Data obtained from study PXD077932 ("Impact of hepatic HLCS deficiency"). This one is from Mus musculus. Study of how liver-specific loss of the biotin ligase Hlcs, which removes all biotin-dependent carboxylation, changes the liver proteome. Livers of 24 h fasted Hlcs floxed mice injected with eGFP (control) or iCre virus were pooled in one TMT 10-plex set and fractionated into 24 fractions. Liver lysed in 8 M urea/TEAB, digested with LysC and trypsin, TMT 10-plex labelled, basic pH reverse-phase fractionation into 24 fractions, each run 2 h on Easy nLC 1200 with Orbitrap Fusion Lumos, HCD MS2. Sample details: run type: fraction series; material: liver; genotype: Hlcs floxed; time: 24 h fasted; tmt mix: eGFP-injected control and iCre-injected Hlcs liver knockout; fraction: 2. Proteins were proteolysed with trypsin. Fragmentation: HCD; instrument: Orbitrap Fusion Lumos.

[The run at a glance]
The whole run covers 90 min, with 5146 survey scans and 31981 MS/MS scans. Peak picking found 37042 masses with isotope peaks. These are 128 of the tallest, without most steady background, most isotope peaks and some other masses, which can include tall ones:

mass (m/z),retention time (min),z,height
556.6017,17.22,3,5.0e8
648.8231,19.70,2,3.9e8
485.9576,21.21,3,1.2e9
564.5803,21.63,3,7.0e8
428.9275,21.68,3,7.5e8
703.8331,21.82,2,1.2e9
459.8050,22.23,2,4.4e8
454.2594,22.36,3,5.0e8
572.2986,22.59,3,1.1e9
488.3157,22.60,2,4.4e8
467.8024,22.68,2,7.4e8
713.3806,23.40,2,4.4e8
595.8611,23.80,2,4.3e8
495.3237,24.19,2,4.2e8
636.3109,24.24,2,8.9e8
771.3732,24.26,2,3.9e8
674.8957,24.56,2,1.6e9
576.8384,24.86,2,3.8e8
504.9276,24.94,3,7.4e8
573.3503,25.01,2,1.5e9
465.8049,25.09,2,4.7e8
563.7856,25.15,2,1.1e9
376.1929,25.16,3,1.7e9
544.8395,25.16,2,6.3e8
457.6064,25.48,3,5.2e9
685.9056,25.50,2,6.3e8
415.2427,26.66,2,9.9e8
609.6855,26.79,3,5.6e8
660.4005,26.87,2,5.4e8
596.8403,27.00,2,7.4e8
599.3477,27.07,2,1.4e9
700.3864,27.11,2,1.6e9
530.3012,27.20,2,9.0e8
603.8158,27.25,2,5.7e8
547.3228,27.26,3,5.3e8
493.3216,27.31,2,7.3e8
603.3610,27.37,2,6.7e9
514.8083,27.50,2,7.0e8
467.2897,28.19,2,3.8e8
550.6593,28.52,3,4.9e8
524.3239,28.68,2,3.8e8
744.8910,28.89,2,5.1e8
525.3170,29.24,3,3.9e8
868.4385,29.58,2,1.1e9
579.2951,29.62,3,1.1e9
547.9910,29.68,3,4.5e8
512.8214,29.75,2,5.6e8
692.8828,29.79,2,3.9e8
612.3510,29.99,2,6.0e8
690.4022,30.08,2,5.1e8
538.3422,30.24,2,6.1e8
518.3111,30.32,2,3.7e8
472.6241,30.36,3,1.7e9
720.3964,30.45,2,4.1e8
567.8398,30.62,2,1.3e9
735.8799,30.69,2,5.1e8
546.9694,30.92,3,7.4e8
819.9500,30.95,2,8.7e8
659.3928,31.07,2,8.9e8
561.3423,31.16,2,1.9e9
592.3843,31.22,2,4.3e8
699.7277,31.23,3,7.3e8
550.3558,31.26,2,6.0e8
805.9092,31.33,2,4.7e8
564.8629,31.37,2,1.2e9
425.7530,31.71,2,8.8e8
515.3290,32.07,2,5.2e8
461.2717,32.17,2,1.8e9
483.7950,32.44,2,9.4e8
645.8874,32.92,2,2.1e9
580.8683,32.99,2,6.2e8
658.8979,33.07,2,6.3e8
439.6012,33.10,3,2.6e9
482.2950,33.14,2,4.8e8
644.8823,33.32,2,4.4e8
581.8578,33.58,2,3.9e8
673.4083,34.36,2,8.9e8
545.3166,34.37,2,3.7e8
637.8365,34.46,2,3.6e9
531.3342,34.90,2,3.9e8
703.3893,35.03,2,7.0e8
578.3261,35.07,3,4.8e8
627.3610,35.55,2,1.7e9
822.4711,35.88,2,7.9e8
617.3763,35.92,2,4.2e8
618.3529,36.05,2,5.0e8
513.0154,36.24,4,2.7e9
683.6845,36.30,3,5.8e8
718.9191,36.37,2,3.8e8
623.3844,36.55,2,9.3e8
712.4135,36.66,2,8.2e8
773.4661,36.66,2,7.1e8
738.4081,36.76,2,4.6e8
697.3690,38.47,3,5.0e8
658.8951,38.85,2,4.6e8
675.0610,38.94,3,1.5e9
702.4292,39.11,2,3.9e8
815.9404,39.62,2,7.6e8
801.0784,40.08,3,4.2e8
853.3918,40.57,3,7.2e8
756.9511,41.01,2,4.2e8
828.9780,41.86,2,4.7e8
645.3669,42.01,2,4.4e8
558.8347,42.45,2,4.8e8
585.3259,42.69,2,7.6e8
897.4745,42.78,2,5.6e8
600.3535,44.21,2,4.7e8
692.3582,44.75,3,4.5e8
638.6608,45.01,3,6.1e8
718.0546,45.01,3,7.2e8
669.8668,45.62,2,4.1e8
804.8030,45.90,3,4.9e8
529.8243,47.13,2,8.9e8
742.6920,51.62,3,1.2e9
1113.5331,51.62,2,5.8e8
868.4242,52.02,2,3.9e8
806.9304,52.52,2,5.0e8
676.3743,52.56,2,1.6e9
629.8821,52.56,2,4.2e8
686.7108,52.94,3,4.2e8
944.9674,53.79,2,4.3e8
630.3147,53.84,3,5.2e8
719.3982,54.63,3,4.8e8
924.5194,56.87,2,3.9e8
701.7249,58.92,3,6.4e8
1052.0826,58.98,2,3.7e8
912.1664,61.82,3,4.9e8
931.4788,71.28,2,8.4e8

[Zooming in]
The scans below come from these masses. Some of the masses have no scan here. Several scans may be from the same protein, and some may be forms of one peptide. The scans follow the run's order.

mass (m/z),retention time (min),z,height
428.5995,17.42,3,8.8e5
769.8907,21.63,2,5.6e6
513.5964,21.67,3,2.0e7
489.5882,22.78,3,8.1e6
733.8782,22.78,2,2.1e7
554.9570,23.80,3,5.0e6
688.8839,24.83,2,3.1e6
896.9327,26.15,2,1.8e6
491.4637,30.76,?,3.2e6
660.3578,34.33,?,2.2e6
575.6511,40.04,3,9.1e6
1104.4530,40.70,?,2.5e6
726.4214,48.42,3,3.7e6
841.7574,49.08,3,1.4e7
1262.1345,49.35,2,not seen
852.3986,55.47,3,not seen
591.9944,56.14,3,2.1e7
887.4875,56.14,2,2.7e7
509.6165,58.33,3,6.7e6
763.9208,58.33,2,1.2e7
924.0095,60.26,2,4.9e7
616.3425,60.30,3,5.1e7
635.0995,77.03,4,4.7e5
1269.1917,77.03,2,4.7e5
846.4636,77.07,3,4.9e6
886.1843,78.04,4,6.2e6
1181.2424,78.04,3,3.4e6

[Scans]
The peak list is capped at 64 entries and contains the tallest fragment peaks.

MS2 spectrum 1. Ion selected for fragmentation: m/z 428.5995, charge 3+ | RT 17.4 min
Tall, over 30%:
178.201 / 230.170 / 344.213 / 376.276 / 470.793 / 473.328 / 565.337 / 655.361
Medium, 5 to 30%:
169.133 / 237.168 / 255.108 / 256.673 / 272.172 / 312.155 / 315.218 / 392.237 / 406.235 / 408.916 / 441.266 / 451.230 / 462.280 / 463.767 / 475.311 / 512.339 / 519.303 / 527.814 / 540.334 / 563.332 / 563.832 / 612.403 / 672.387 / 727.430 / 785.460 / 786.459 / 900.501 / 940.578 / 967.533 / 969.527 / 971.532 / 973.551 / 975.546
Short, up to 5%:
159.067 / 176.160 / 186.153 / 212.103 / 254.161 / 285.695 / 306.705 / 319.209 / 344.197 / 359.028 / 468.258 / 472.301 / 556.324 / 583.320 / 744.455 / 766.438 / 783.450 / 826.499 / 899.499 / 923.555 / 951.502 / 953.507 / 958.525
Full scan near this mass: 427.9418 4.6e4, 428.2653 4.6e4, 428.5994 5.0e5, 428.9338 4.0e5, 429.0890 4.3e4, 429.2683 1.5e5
Fragment annotation: {"230.170": "tag ion", "237.168": "y2^2+", "254.161": "internal-RP", "306.705": "y3-NH3^2+", "312.155": "internal-PVD", "315.218": "y3^2+", "344.213": "b1", "376.276": "y1", "406.235": "b5^2+", "441.266": "b2", "462.280": "y6-NH3^2+", "468.258": "internal-PVDR", "470.793": "y6^2+", "473.328": "y2", "512.339": "a3", "540.334": "b3", "612.403": "y3-NH3", "655.361": "b4", "727.430": "y4-NH3", "744.455": "y4", "826.499": "y5-NH3", "923.555": "y6-NH3", "940.578": "y6"}
Putative IDs: {"[TMT6plex]-NPVDRPK[TMT6plex]": 0.99}
Protein: Ensconsin (Map7, O88735)

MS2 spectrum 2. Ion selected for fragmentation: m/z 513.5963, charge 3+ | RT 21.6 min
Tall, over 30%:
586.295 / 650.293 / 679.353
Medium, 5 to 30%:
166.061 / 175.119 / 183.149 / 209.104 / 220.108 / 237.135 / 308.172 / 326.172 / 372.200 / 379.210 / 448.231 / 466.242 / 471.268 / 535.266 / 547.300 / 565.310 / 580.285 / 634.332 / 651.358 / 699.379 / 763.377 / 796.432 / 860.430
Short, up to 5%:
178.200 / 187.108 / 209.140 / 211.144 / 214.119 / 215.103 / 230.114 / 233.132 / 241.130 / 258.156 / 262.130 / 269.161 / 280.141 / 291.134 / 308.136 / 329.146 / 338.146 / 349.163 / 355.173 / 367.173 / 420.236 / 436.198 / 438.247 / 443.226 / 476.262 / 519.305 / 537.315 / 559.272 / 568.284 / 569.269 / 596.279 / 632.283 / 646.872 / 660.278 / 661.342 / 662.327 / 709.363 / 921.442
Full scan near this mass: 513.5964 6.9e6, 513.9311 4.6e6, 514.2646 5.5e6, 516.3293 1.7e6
Fragment annotation: {"175.119": "y1", "183.149": "internal-PI-CO", "187.108": "internal-SV", "209.104": "internal-HA", "209.140": "a2", "211.144": "internal-PI", "214.119": "internal-VN", "215.103": "internal-DV", "230.114": "internal-AAS", "237.135": "b2", "258.156": "y2-CH4SO", "280.141": "internal-HAA", "308.172": "b3", "326.172": "internal-PID", "329.146": "internal-DVN", "367.173": "internal-HAAS", "372.200": "y3-CH4SO", "379.210": "b4", "436.198": "y3", "438.247": "a5", "448.231": "b5-H2O", "466.242": "b5", "471.268": "y4-CH4SO", "535.266": "y4", "537.315": "a6", "547.300": "b6-H2O", "565.310": "b6", "586.295": "y5-CH4SO", "632.283": "y5-H2O", "650.293": "y5", "651.358": "a7", "661.342": "b7-H2O", "662.327": "b7-NH3", "679.353": "b7", "699.379": "y6-CH4SO", "763.377": "y6", "796.432": "y7-CH4SO", "860.430": "y7"}
Putative IDs: {"VHAASVNPIDVNM[Oxidation]R": 0.99}
Protein: NAD(P)H oxidoreductase RTN4IP1, mitochondrial (Rtn4ip1, Q924D0)

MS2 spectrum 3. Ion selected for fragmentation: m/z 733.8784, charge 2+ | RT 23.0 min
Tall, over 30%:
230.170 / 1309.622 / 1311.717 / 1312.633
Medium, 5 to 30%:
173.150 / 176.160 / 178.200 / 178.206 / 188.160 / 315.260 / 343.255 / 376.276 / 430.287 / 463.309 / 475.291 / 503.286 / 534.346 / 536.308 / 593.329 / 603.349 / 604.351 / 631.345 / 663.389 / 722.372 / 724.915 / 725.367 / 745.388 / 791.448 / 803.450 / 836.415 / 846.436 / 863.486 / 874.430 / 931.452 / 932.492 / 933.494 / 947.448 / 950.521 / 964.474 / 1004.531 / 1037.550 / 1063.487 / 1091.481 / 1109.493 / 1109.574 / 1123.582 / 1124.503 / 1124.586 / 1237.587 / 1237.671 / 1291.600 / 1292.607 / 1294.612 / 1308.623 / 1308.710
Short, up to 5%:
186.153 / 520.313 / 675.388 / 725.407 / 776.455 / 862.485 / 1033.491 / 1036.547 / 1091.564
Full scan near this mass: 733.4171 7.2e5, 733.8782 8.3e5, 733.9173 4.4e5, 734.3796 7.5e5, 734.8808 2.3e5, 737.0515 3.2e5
Fragment annotation: {"230.170": "tag ion", "315.260": "a1", "343.255": "b1", "376.276": "y1", "475.291": "a2", "503.286": "b2", "536.308": "y2", "593.329": "y3", "603.349": "a3", "631.345": "b3", "722.372": "y4", "725.367": "prec-NH3^2+", "745.388": "b4", "836.415": "y5", "846.436": "a5", "874.430": "b5", "931.452": "b6", "947.448": "y6-NH3", "964.474": "y6", "1063.487": "a7", "1091.481": "b7", "1124.503": "y7"}
Putative IDs: {"[TMT6plex]-LC[Carbamidomethyl]QNEGC[Carbamidomethyl]K[TMT6plex]": 0.99}
Protein: Microsomal triglyceride transfer protein large subunit (Mttp, O08601)

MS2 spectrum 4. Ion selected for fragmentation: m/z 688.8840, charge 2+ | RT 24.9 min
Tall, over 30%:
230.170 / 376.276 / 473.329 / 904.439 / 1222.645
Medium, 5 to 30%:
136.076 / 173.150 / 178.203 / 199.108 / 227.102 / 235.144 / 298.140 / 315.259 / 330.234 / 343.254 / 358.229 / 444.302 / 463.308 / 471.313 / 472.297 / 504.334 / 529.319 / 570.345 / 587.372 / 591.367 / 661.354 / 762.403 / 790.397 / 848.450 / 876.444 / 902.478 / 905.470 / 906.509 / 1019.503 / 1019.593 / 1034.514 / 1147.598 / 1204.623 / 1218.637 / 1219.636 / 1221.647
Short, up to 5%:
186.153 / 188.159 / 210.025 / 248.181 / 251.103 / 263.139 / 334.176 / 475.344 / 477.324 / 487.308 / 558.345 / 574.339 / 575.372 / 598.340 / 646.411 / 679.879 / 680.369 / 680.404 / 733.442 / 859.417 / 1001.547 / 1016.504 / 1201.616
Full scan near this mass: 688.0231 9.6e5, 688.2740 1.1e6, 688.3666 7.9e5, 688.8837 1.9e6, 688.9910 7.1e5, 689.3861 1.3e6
Fragment annotation: {"230.170": "tag ion", "315.259": "a1", "343.254": "b1", "376.276": "y1", "444.302": "a2", "472.297": "b2", "473.329": "y2", "529.319": "b3", "570.345": "y3-NH3", "587.372": "y3", "679.879": "prec-H2O^2+", "680.369": "prec-NH3^2+", "762.403": "a5", "790.397": "b5", "848.450": "y5", "876.444": "a6", "904.439": "b6", "905.470": "y6", "1016.504": "y7-H2O", "1034.514": "y7"}
Putative IDs: {"[TMT6plex]-LEGC[Carbamidomethyl]TNPK[TMT6plex]": 0.99}
Protein: Shootin-1 (Shtn1, Q8K2Q9)

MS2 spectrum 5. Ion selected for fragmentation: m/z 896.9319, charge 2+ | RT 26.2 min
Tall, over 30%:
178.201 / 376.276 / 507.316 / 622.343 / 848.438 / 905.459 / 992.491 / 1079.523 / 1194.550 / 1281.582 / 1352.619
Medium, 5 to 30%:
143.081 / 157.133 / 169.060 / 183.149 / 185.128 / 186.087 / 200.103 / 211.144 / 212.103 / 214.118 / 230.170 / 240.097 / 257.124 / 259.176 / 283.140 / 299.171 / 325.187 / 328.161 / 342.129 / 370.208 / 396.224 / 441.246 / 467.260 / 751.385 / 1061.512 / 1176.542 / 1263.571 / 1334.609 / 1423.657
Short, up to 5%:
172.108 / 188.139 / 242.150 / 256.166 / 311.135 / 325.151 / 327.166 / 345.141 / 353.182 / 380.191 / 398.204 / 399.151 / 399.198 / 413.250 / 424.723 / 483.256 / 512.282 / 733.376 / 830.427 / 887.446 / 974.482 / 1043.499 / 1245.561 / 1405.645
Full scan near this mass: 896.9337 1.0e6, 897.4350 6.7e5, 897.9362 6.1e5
Fragment annotation: {"143.081": "internal-AA", "157.133": "a2", "172.108": "internal-QA-CO", "185.128": "b2", "186.087": "internal-GQ", "200.103": "internal-QA", "230.170": "tag ion", "242.150": "b3", "257.124": "internal-GQA", "299.171": "internal-LGQ", "328.161": "internal-GQAA", "342.129": "internal-PED", "345.141": "internal-AASD", "353.182": "b4-NH3", "370.208": "b4", "376.276": "y1", "399.151": "internal-GPED", "413.250": "a5", "441.246": "b5", "507.316": "y2", "512.282": "b6", "622.343": "y3", "733.376": "y4-H2O", "751.385": "y4", "830.427": "y5-H2O", "848.438": "y5", "887.446": "y6-H2O", "905.459": "y6", "974.482": "y7-H2O", "992.491": "y7", "1061.512": "y8-H2O", "1079.523": "y8", "1176.542": "y9-H2O", "1194.550": "y9", "1263.571": "y10-H2O", "1281.582": "y10", "1334.609": "y11-H2O", "1352.619": "y11", "1405.645": "y12-H2O", "1423.657": "y12"}
Putative IDs: {"ALGQAASDSSGPEDMK[TMT6plex]": 0.99}
Protein: BOS complex subunit NOMO1 (Nomo1, Q6GQT9)

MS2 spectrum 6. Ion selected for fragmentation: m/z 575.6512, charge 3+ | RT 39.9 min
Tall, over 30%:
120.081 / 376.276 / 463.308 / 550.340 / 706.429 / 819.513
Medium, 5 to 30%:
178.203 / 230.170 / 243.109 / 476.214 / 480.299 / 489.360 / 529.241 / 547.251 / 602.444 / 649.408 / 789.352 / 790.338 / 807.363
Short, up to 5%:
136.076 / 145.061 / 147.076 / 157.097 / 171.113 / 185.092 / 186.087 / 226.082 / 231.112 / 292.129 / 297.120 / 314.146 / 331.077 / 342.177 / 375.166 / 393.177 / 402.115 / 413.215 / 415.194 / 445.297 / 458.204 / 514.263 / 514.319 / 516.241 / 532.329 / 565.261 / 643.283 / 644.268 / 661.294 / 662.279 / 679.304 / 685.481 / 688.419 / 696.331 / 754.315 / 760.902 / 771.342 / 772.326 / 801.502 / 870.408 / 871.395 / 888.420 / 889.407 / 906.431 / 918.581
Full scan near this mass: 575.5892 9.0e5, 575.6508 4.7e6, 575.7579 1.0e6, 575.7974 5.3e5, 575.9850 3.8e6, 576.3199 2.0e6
Fragment annotation: {"120.081": "Imm-F", "145.061": "b2", "157.097": "internal-GV", "171.113": "internal-LG", "186.087": "internal-AN", "230.170": "tag ion", "243.109": "internal-NQ", "292.129": "b3", "314.146": "internal-ANQ", "342.177": "internal-NQV", "375.166": "b4-H2O", "376.276": "y1", "393.177": "b4", "413.215": "internal-ANQV", "415.194": "internal-TANQ", "445.297": "y2-H2O", "463.308": "y2", "476.214": "b5-H2O", "532.329": "y3-H2O", "547.251": "b6-H2O", "550.340": "y3", "565.261": "b6", "649.408": "y4", "661.294": "b7-H2O", "662.279": "b7-NH3", "679.304": "b7", "688.419": "y5-H2O", "706.429": "y5", "789.352": "b8-H2O", "790.338": "b8-NH3", "801.502": "y6-H2O", "807.363": "b8", "819.513": "y6", "888.420": "b9-H2O", "889.407": "b9-NH3", "906.431": "b9", "918.581": "y7"}
Putative IDs: {"SGFTTANQVLGVSSK[TMT6plex]": 0.99}
Protein: Microsomal triglyceride transfer protein large subunit (Mttp, O08601)

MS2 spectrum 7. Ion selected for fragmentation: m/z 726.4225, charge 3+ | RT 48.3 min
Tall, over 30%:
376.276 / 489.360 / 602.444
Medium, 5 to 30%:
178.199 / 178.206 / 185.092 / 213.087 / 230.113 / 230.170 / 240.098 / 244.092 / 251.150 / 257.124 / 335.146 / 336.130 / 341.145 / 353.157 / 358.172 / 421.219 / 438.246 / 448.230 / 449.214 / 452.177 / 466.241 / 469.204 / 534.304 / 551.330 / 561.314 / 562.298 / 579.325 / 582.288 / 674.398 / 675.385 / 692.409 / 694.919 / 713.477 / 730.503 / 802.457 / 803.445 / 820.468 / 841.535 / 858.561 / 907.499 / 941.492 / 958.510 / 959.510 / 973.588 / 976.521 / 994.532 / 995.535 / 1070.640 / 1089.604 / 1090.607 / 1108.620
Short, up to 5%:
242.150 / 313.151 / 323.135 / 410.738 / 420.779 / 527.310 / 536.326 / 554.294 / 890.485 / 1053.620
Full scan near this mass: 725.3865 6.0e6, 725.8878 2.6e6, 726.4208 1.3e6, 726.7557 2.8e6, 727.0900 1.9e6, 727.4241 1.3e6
Fragment annotation: {"185.092": "internal-PD-CO", "213.087": "internal-PD", "230.170": "tag ion", "242.150": "internal-LQ", "244.092": "internal-DQ", "251.150": "internal-HL", "257.124": "internal-QQ", "335.146": "b3-H2O", "336.130": "b3-NH3", "341.145": "internal-PDQ", "353.157": "b3", "376.276": "y1", "410.738": "b7^2+", "438.246": "a4", "448.230": "b4-H2O", "449.214": "b4-NH3", "466.241": "b4", "469.204": "internal-PDQQ", "489.360": "y2", "527.310": "y7-NH3^2+", "551.330": "a5", "561.314": "b5-H2O", "562.298": "b5-NH3", "579.325": "b5", "582.288": "internal-PDQQL", "602.444": "y3", "674.398": "b6-H2O", "675.385": "b6-NH3", "692.409": "b6", "713.477": "y4-NH3", "730.503": "y4", "802.457": "b7-H2O", "803.445": "b7-NH3", "820.468": "b7", "841.535": "y5-NH3", "858.561": "y5", "907.499": "b8", "973.588": "y6", "976.521": "b9-H2O", "994.532": "b9", "995.535": "b9 13C", "1053.620": "y7-NH3", "1070.640": "y7", "1089.604": "b10-H2O", "1090.607": "b10-H2O 13C"}
Putative IDs: {"QSHLLLQSSLPDQQLLK[TMT6plex]": 0.99}
Protein: Shootin-1 (Shtn1, Q8K2Q9)

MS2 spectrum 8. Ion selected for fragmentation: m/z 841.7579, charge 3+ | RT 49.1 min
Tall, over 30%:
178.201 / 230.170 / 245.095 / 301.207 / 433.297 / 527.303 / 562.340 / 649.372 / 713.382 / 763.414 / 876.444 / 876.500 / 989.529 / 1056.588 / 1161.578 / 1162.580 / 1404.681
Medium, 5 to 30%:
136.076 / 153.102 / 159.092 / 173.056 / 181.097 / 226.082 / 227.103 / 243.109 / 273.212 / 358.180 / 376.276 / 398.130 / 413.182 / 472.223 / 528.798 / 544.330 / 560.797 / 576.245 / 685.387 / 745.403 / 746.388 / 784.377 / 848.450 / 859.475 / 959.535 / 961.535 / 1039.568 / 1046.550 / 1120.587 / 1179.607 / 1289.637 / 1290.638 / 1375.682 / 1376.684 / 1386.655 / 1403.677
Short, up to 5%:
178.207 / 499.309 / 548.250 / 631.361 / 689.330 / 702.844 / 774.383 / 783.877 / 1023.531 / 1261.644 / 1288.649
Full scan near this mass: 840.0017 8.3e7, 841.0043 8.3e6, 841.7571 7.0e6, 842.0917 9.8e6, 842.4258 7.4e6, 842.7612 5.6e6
Fragment annotation: {"136.076": "Imm-Y", "159.092": "Imm-W", "173.056": "internal-GD", "227.103": "internal-PE", "230.170": "tag ion", "243.109": "internal-QN", "245.095": "internal-PM[Oxidation]", "273.212": "a1", "301.207": "b1", "358.180": "internal-PM[Oxidation]L", "376.276": "y1", "413.182": "internal-PEW", "433.297": "y2", "472.223": "internal-NPM[Oxidation]L", "499.309": "a3", "527.303": "b3", "528.798": "y8-CH4SO^2+", "544.330": "y3-H2O", "560.797": "y8^2+", "562.340": "y3", "576.245": "internal-PEWY", "631.361": "y4-H2O", "649.372": "y4", "685.387": "a4", "689.330": "internal-PEWYI", "713.382": "b4", "745.403": "y5-H2O", "746.388": "y5-NH3", "763.414": "y5", "848.450": "a5", "859.475": "y6-NH3", "876.444": "b5", "876.500": "y6", "959.535": "y7-CH4SO", "961.535": "a6", "989.529": "b6", "1023.531": "y7", "1046.550": "b7", "1056.588": "y8-CH4SO", "1120.587": "y8", "1161.578": "b8", "1162.580": "b8 13C", "1261.644": "a9", "1289.637": "b9", "1290.638": "b9 13C", "1375.682": "a10", "1376.684": "a10 13C", "1386.655": "b10-NH3", "1403.677": "b10", "1404.681": "b10 13C"}
Putative IDs: {"[TMT6plex]-APEWYIGDQNPM[Oxidation]LNSEGK[TMT6plex]": 0.99}
Protein: Selenoprotein P (Selenop, P70274)

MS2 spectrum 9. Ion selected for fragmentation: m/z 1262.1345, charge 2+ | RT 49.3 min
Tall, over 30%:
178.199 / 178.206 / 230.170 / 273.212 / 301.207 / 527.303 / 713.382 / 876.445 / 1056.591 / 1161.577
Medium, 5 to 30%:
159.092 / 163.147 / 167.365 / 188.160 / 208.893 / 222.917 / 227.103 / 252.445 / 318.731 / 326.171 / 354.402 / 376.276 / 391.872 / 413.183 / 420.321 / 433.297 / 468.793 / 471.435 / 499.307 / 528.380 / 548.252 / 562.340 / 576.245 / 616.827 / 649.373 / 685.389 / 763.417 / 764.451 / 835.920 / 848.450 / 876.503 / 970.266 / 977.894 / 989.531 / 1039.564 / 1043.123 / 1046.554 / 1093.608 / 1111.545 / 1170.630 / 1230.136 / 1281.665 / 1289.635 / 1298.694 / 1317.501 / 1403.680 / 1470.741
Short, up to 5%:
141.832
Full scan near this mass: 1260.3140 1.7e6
The same neutral mass as scan 8, in a different charge state and at about the same time. Recurring here: scan 8's b9, b10, y1, y2, y3, y4, y5 and y6.
Fragment annotation: {"159.092": "Imm-W", "230.170": "tag ion", "273.212": "a1", "301.207": "b1", "376.276": "y1", "413.183": "internal-PEW", "433.297": "y2", "499.307": "a3", "527.303": "b3", "562.340": "y3", "576.245": "internal-PEWY", "649.373": "y4", "685.389": "a4", "713.382": "b4", "763.417": "y5", "848.450": "a5", "876.445": "b5", "876.503": "y6", "989.531": "b6", "1046.554": "b7", "1056.591": "y8-CH4SO", "1161.577": "b8", "1170.630": "y9-CH4SO", "1230.136": "prec-CH4SO^2+", "1289.635": "b9", "1298.694": "y10-CH4SO", "1403.680": "b10", "1470.741": "y12-CH4SO"}
Putative IDs: {"[TMT6plex]-APEWYIGDQNPM[Oxidation]LNSEGK[TMT6plex]": 0.99}
Protein: Selenoprotein P (Selenop, P70274)

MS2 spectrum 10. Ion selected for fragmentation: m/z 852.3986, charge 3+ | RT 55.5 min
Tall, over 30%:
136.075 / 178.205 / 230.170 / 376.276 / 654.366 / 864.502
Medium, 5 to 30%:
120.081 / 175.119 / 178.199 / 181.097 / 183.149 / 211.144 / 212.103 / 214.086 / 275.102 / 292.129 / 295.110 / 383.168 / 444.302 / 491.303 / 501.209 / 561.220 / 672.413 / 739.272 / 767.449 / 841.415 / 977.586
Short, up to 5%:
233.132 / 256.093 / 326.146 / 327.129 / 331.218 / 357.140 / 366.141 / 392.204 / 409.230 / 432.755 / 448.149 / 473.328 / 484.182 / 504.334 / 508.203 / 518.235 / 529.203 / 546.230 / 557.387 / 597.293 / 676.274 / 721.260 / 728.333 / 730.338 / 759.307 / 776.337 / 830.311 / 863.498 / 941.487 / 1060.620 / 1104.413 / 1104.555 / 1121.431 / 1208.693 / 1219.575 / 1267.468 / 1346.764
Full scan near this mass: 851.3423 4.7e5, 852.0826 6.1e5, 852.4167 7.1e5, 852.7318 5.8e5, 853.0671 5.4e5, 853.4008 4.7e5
Fragment annotation: {"120.081": "Imm-F", "136.075": "Imm-Y", "183.149": "internal-IP-CO", "211.144": "internal-IP", "212.103": "internal-PN", "230.170": "tag ion", "275.102": "b2-NH3", "292.129": "b2", "295.110": "internal-FM[Oxidation]", "326.146": "internal-PNN", "376.276": "y1", "383.168": "internal-PNNG", "432.755": "y5^2+", "448.149": "internal-TDC[Carbamidomethyl]A", "491.303": "y2", "508.203": "b4", "546.230": "internal-PNNGY", "654.366": "y3", "721.260": "b6-H2O", "739.272": "b6", "767.449": "y4", "864.502": "y5", "977.586": "y6", "1060.620": "y7-CH4SO", "1104.413": "b10-NH3", "1121.431": "b10", "1267.468": "b11-NH3"}
Putative IDs: {"YQTDC[Carbamidomethyl]APNNGYFM[Oxidation]IPLYDK[TMT6plex]": 0.99}
Protein: BOS complex subunit NOMO1 (Nomo1, Q6GQT9)

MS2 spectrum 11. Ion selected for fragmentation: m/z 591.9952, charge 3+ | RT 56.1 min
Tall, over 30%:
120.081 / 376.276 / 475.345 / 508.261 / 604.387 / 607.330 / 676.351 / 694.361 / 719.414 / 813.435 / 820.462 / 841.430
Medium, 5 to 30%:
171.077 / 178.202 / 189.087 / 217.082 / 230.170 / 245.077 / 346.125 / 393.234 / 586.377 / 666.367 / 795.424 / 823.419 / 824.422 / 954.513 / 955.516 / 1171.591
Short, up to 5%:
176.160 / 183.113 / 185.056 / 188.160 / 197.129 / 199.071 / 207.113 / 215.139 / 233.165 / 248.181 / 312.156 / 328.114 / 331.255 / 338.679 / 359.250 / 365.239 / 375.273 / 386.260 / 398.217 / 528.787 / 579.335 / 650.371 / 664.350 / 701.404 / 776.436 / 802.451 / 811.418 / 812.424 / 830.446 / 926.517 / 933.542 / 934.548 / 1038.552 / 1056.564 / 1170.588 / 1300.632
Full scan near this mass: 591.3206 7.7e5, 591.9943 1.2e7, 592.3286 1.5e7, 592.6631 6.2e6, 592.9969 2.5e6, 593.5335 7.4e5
Fragment annotation: {"120.081": "Imm-F", "189.087": "internal-TD-CO", "197.129": "internal-IT-H2O", "199.071": "internal-TD-H2O", "215.139": "internal-IT", "217.082": "internal-TD", "230.170": "tag ion", "245.077": "internal-DE", "328.114": "internal-TDE-H2O", "346.125": "internal-TDE", "359.250": "y1-NH3", "365.239": "a1", "376.276": "y1", "393.234": "b1", "475.345": "y2", "508.261": "b2", "579.335": "a3", "586.377": "y3-H2O", "604.387": "y3", "607.330": "b3", "666.367": "a4", "676.351": "b4-H2O", "694.361": "b4", "701.404": "y4-H2O", "719.414": "y4", "802.451": "y5-H2O", "813.435": "a5", "820.462": "y5", "823.419": "b5-H2O", "841.430": "b5", "926.517": "a6", "933.542": "y6", "954.513": "b6", "1170.588": "b8"}
Putative IDs: {"[TMT6plex]-YDVSFITDEVK[TMT6plex]": 0.99}
Protein: Microsomal triglyceride transfer protein large subunit (Mttp, O08601)

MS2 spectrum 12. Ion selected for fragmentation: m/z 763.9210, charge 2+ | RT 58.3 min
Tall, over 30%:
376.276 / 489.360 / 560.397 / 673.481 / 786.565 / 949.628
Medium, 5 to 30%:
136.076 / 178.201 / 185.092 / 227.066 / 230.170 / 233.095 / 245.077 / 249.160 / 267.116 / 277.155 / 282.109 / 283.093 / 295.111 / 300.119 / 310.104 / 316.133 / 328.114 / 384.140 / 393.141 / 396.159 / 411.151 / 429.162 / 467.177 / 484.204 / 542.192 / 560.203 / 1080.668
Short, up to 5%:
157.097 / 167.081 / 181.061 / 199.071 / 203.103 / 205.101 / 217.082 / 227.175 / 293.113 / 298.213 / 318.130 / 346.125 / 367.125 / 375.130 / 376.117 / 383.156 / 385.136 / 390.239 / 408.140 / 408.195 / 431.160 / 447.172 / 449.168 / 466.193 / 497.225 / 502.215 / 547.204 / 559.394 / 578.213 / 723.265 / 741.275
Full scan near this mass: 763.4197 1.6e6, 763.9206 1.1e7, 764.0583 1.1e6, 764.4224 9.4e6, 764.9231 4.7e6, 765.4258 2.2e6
Fragment annotation: {"136.076": "Imm-Y", "185.092": "internal-TT-H2O", "203.103": "internal-TT", "205.101": "internal-TM-CO", "217.082": "a2", "227.066": "b2-H2O", "227.175": "internal-LL", "230.170": "tag ion", "233.095": "internal-TM", "245.077": "b2", "249.160": "internal-YL-CO", "267.116": "internal-MY-CO", "277.155": "internal-YL", "295.111": "internal-MY", "298.213": "internal-LLA", "318.130": "a3", "328.114": "b3-H2O", "346.125": "b3", "376.276": "y1", "390.239": "internal-YLL", "396.159": "internal-TMY", "408.195": "internal-MYL", "429.162": "b4-H2O", "447.172": "b4", "449.168": "internal-DTTM", "489.360": "y2", "560.203": "b5-H2O", "560.397": "y3", "578.213": "b5", "673.481": "y4", "723.265": "b6-H2O", "741.275": "b6", "786.565": "y5", "949.628": "y6", "1080.668": "y7"}
Putative IDs: {"EDTTMYLLALK[TMT6plex]": 0.99}
Protein: Microsomal triglyceride transfer protein large subunit (Mttp, O08601)

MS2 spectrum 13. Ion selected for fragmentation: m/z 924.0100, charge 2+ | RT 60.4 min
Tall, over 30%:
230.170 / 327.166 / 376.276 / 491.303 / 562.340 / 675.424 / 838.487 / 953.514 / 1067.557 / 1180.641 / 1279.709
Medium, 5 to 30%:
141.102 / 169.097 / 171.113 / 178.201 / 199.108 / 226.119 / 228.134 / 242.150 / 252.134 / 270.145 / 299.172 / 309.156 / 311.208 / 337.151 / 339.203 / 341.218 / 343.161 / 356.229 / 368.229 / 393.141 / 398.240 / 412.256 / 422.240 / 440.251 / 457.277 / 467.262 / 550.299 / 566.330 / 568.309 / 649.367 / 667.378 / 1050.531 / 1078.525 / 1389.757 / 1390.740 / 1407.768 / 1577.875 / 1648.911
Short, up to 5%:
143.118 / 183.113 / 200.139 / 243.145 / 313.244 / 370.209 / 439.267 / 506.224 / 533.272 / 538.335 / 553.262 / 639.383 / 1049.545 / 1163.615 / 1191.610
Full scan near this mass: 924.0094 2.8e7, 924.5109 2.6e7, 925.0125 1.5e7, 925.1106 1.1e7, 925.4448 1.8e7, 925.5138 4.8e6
Fragment annotation: {"141.102": "internal-PA-CO", "169.097": "internal-PA", "171.113": "a2", "199.108": "b2", "200.139": "internal-QV-CO", "226.119": "internal-PAG", "228.134": "internal-QV", "230.170": "tag ion", "242.150": "a3", "252.134": "b3-H2O", "270.145": "b3", "299.172": "a4", "309.156": "b4-H2O", "327.166": "b4", "339.203": "internal-PAGL", "341.218": "internal-LQV", "343.161": "internal-LND", "370.209": "internal-AGLQ", "376.276": "y1", "393.141": "internal-NDY", "398.240": "internal-GLQV", "412.256": "a5", "422.240": "b5-H2O", "440.251": "b5", "467.262": "internal-PAGLQ", "491.303": "y2", "506.224": "internal-LNDY", "550.299": "b6-H2O", "562.340": "y3", "566.330": "internal-PAGLQV", "568.309": "b6", "639.383": "a7", "649.367": "b7-H2O", "667.378": "b7", "675.424": "y4", "838.487": "y5", "953.514": "y6", "1049.545": "y7-H2O", "1050.531": "y7-NH3", "1067.557": "y7", "1163.615": "y8-NH3", "1180.641": "y8", "1279.709": "y9", "1389.757": "y10-H2O", "1390.740": "y10-NH3", "1407.768": "y10", "1577.875": "y12", "1648.911": "y13"}
Putative IDs: {"TPAGLQVLNDYLADK[TMT6plex]": 0.99}
Protein: Elongation factor 1-beta (Eef1b, O70251)

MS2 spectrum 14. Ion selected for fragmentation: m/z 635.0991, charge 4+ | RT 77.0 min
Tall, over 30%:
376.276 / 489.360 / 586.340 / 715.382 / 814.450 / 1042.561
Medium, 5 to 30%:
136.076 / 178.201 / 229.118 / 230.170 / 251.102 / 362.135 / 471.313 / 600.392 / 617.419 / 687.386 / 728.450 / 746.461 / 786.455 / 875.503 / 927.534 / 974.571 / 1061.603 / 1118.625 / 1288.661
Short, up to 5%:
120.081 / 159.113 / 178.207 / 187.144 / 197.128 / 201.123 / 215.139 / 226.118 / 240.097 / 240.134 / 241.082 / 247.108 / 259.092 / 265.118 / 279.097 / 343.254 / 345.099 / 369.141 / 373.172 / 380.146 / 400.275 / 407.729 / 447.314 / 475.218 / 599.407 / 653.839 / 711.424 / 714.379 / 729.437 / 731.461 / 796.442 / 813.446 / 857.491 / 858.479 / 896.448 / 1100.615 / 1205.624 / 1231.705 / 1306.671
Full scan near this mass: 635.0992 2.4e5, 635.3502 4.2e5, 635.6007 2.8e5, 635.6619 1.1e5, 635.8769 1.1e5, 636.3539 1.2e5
Fragment annotation: {"136.076": "Imm-Y", "187.144": "internal-TL-CO", "197.128": "internal-TL-H2O", "201.123": "internal-EV-CO", "215.139": "internal-TL", "229.118": "internal-EV", "230.170": "tag ion", "241.082": "internal-EE-H2O", "247.108": "internal-YT-H2O", "251.102": "internal-DY-CO", "259.092": "internal-EE", "265.118": "internal-YT", "279.097": "internal-DY", "343.254": "b1", "362.135": "internal-DYT-H2O", "373.172": "internal-GSVE", "376.276": "y1", "380.146": "internal-DYT", "400.275": "b2", "471.313": "b3", "489.360": "y2", "586.340": "b4", "599.407": "y3-H2O", "600.392": "y3-NH3", "617.419": "y3", "687.386": "a5", "715.382": "b5", "728.450": "y4-H2O", "729.437": "y4-NH3", "746.461": "y4", "786.455": "a6", "796.442": "b6-H2O", "814.450": "b6", "857.491": "y5-H2O", "858.479": "y5-NH3", "875.503": "y5", "927.534": "b7", "974.571": "y6", "1042.561": "b8", "1061.603": "y7", "1100.615": "y8-H2O", "1118.625": "y8", "1205.624": "b9", "1231.705": "y9", "1288.661": "b10-H2O", "1306.671": "b10"}
Putative IDs: {"[TMT6plex]-LGADEVIDYTLGSVEEQLK[TMT6plex]": 0.99}
Protein: NAD(P)H oxidoreductase RTN4IP1, mitochondrial (Rtn4ip1, Q924D0)

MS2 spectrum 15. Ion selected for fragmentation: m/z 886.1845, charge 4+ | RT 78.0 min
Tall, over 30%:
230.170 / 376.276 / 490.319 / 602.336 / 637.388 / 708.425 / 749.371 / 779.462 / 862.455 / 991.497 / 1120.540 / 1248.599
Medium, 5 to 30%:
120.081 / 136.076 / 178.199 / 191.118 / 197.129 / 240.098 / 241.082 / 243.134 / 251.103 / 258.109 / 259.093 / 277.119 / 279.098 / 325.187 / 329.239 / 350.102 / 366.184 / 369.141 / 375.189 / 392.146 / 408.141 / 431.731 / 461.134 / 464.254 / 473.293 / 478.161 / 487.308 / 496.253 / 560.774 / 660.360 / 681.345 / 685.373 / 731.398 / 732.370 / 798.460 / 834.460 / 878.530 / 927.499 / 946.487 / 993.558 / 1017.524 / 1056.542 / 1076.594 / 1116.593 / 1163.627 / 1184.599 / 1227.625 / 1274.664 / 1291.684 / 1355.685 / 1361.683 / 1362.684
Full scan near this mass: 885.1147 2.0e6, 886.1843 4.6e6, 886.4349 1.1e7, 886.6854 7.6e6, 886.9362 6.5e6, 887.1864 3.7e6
Fragment annotation: {"120.081": "Imm-F", "136.076": "Imm-Y", "230.170": "tag ion", "240.098": "internal-EQ-H2O", "241.082": "internal-EE-H2O", "243.134": "internal-LE", "251.103": "internal-DY-CO", "258.109": "internal-EQ", "259.093": "internal-EE", "277.119": "internal-FE", "279.098": "internal-DY", "329.239": "b1", "350.102": "internal-SM[Oxidation]D", "376.276": "y1", "392.146": "internal-FED", "408.141": "internal-EDY", "473.293": "y2-NH3", "478.161": "internal-QSM[Oxidation]D", "487.308": "b3", "490.319": "y2", "602.336": "b4", "637.388": "y3", "685.373": "b5-CH4SO", "708.425": "y4", "749.371": "b5", "779.462": "y5", "798.460": "b6-CH4SO", "834.460": "a6", "862.455": "b6", "878.530": "y6", "927.499": "b7-CH4SO", "991.497": "b7", "993.558": "y7", "1056.542": "b8-CH4SO", "1076.594": "y8-CH4SO", "1120.540": "b8", "1163.627": "y9-CH4SO", "1184.599": "b9-CH4SO", "1227.625": "y9", "1248.599": "b9", "1291.684": "y10-CH4SO", "1355.685": "y10", "1361.683": "b10", "1362.684": "b10 13C"}
Putative IDs: {"[TMT6plex]-VGTDM[Oxidation]LEEQITAFEDYVQSM[Oxidation]DVAAFNK[TMT6plex]": 0.99}
Protein: Elongation factor 1-beta (Eef1b, O70251)

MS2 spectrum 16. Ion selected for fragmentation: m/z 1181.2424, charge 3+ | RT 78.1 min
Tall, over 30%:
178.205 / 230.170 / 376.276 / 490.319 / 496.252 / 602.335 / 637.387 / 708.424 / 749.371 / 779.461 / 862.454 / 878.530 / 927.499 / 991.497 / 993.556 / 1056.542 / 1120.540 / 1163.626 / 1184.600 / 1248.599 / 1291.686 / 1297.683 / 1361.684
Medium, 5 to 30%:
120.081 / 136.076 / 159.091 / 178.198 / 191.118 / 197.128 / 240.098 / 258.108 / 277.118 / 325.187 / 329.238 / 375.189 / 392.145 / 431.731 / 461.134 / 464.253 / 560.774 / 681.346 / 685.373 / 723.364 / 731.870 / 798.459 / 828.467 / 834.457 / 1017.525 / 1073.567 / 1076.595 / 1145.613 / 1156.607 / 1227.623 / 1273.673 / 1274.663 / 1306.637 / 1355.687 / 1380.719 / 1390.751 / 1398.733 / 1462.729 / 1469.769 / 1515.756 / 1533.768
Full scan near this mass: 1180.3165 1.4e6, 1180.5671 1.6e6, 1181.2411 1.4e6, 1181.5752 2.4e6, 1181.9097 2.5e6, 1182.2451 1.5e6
Same neutral mass as scan 15, in a different charge state and at about the same time. Recurring here: that scan's y2, y3, y4, y5, y6, y7, y9 and y10.
Fragment annotation: {"120.081": "Imm-F", "136.076": "Imm-Y", "230.170": "tag ion", "240.098": "internal-EQ-H2O", "258.108": "internal-EQ", "277.118": "internal-FE", "329.238": "b1", "376.276": "y1", "392.145": "internal-FED", "490.319": "y2", "602.335": "b4", "637.387": "y3", "685.373": "b5-CH4SO", "708.424": "y4", "749.371": "b5", "779.461": "y5", "798.459": "b6-CH4SO", "834.457": "a6", "862.454": "b6", "878.530": "y6", "927.499": "b7-CH4SO", "991.497": "b7", "993.556": "y7", "1056.542": "b8-CH4SO", "1076.595": "y8-CH4SO", "1120.540": "b8", "1163.626": "y9-CH4SO", "1184.600": "b9-CH4SO", "1227.623": "y9", "1248.599": "b9", "1291.686": "y10-CH4SO", "1297.683": "b10-CH4SO", "1355.687": "y10", "1361.684": "b10", "1390.751": "y11-CH4SO", "1398.733": "b11-CH4SO", "1462.729": "b11", "1469.769": "b12-CH4SO", "1515.756": "b12-H2O", "1533.768": "b12"}
Putative IDs: {"[TMT6plex]-VGTDM[Oxidation]LEEQITAFEDYVQSM[Oxidation]DVAAFNK[TMT6plex]": 0.99}
Protein: Elongation factor 1-beta (Eef1b, O70251)

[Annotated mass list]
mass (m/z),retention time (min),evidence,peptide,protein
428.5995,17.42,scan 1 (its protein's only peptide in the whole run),[TMT6plex]-NPVDRPK[TMT6plex],Map7 (rests on one peptide)
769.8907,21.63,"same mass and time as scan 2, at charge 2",VHAASVNPIDVNM[Oxidation]R,Rtn4ip1
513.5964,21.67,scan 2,VHAASVNPIDVNM[Oxidation]R,Rtn4ip1
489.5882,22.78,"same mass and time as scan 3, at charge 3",[TMT6plex]-LC[Carbamidomethyl]QNEGC[Carbamidomethyl]K[TMT6plex],Mttp
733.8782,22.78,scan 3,[TMT6plex]-LC[Carbamidomethyl]QNEGC[Carbamidomethyl]K[TMT6plex],Mttp
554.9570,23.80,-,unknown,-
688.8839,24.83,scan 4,[TMT6plex]-LEGC[Carbamidomethyl]TNPK[TMT6plex],Shtn1
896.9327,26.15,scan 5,ALGQAASDSSGPEDMK[TMT6plex],Nomo1
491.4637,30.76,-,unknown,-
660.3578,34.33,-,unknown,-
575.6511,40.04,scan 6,SGFTTANQVLGVSSK[TMT6plex],Mttp
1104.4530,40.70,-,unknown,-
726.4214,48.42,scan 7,QSHLLLQSSLPDQQLLK[TMT6plex],Shtn1
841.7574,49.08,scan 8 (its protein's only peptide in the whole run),[TMT6plex]-APEWYIGDQNPM[Oxidation]LNSEGK[TMT6plex],Selenop (rests on one peptide)
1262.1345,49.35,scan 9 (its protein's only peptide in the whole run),[TMT6plex]-APEWYIGDQNPM[Oxidation]LNSEGK[TMT6plex],Selenop (rests on one peptide)
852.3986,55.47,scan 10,YQTDC[Carbamidomethyl]APNNGYFM[Oxidation]IPLYDK[TMT6plex],Nomo1
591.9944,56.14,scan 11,[TMT6plex]-YDVSFITDEVK[TMT6plex],Mttp
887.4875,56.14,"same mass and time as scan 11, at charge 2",[TMT6plex]-YDVSFITDEVK[TMT6plex],Mttp
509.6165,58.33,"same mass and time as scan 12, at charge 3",EDTTMYLLALK[TMT6plex],Mttp
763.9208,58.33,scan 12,EDTTMYLLALK[TMT6plex],Mttp
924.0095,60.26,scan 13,TPAGLQVLNDYLADK[TMT6plex],Eef1b
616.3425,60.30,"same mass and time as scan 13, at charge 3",TPAGLQVLNDYLADK[TMT6plex],Eef1b
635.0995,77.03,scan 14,[TMT6plex]-LGADEVIDYTLGSVEEQLK[TMT6plex],Rtn4ip1
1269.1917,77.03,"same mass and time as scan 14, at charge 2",[TMT6plex]-LGADEVIDYTLGSVEEQLK[TMT6plex],Rtn4ip1
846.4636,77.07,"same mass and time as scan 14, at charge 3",[TMT6plex]-LGADEVIDYTLGSVEEQLK[TMT6plex],Rtn4ip1
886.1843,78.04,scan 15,[TMT6plex]-VGTDM[Oxidation]LEEQITAFEDYVQSM[Oxidation]DVAAFNK[TMT6plex],Eef1b
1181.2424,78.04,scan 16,[TMT6plex]-VGTDM[Oxidation]LEEQITAFEDYVQSM[Oxidation]DVAAFNK[TMT6plex],Eef1b

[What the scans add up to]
- Scans 2 and 14: 2 peptides of NAD(P)H oxidoreductase RTN4IP1, mitochondrial (Rtn4ip1, Q924D0). These scans cover residues 78-91 and 247-265 of its 396 residues.
- Scans 3, 6, 11 and 12: 4 peptides of Microsomal triglyceride transfer protein large subunit (Mttp, O08601). These scans cover residues 199-213, 439-446, 468-478 and 511-521 of its 894 residues.
- Scans 4 and 7: 2 peptides of Shootin-1 (Shtn1, Q8K2Q9). These scans cover residues 248-264 and 547-554 of its 631 residues.
- Scans 5 and 10: 2 peptides of BOS complex subunit NOMO1 (Nomo1, Q6GQT9). These scans cover residues 59-77 and 1188-1203 of its 1214 residues.
- Scans 13, 15 and 16: 2 peptides of Elongation factor 1-beta (Eef1b, O70251). These scans cover residues 8-22 and 198-224 of its 225 residues.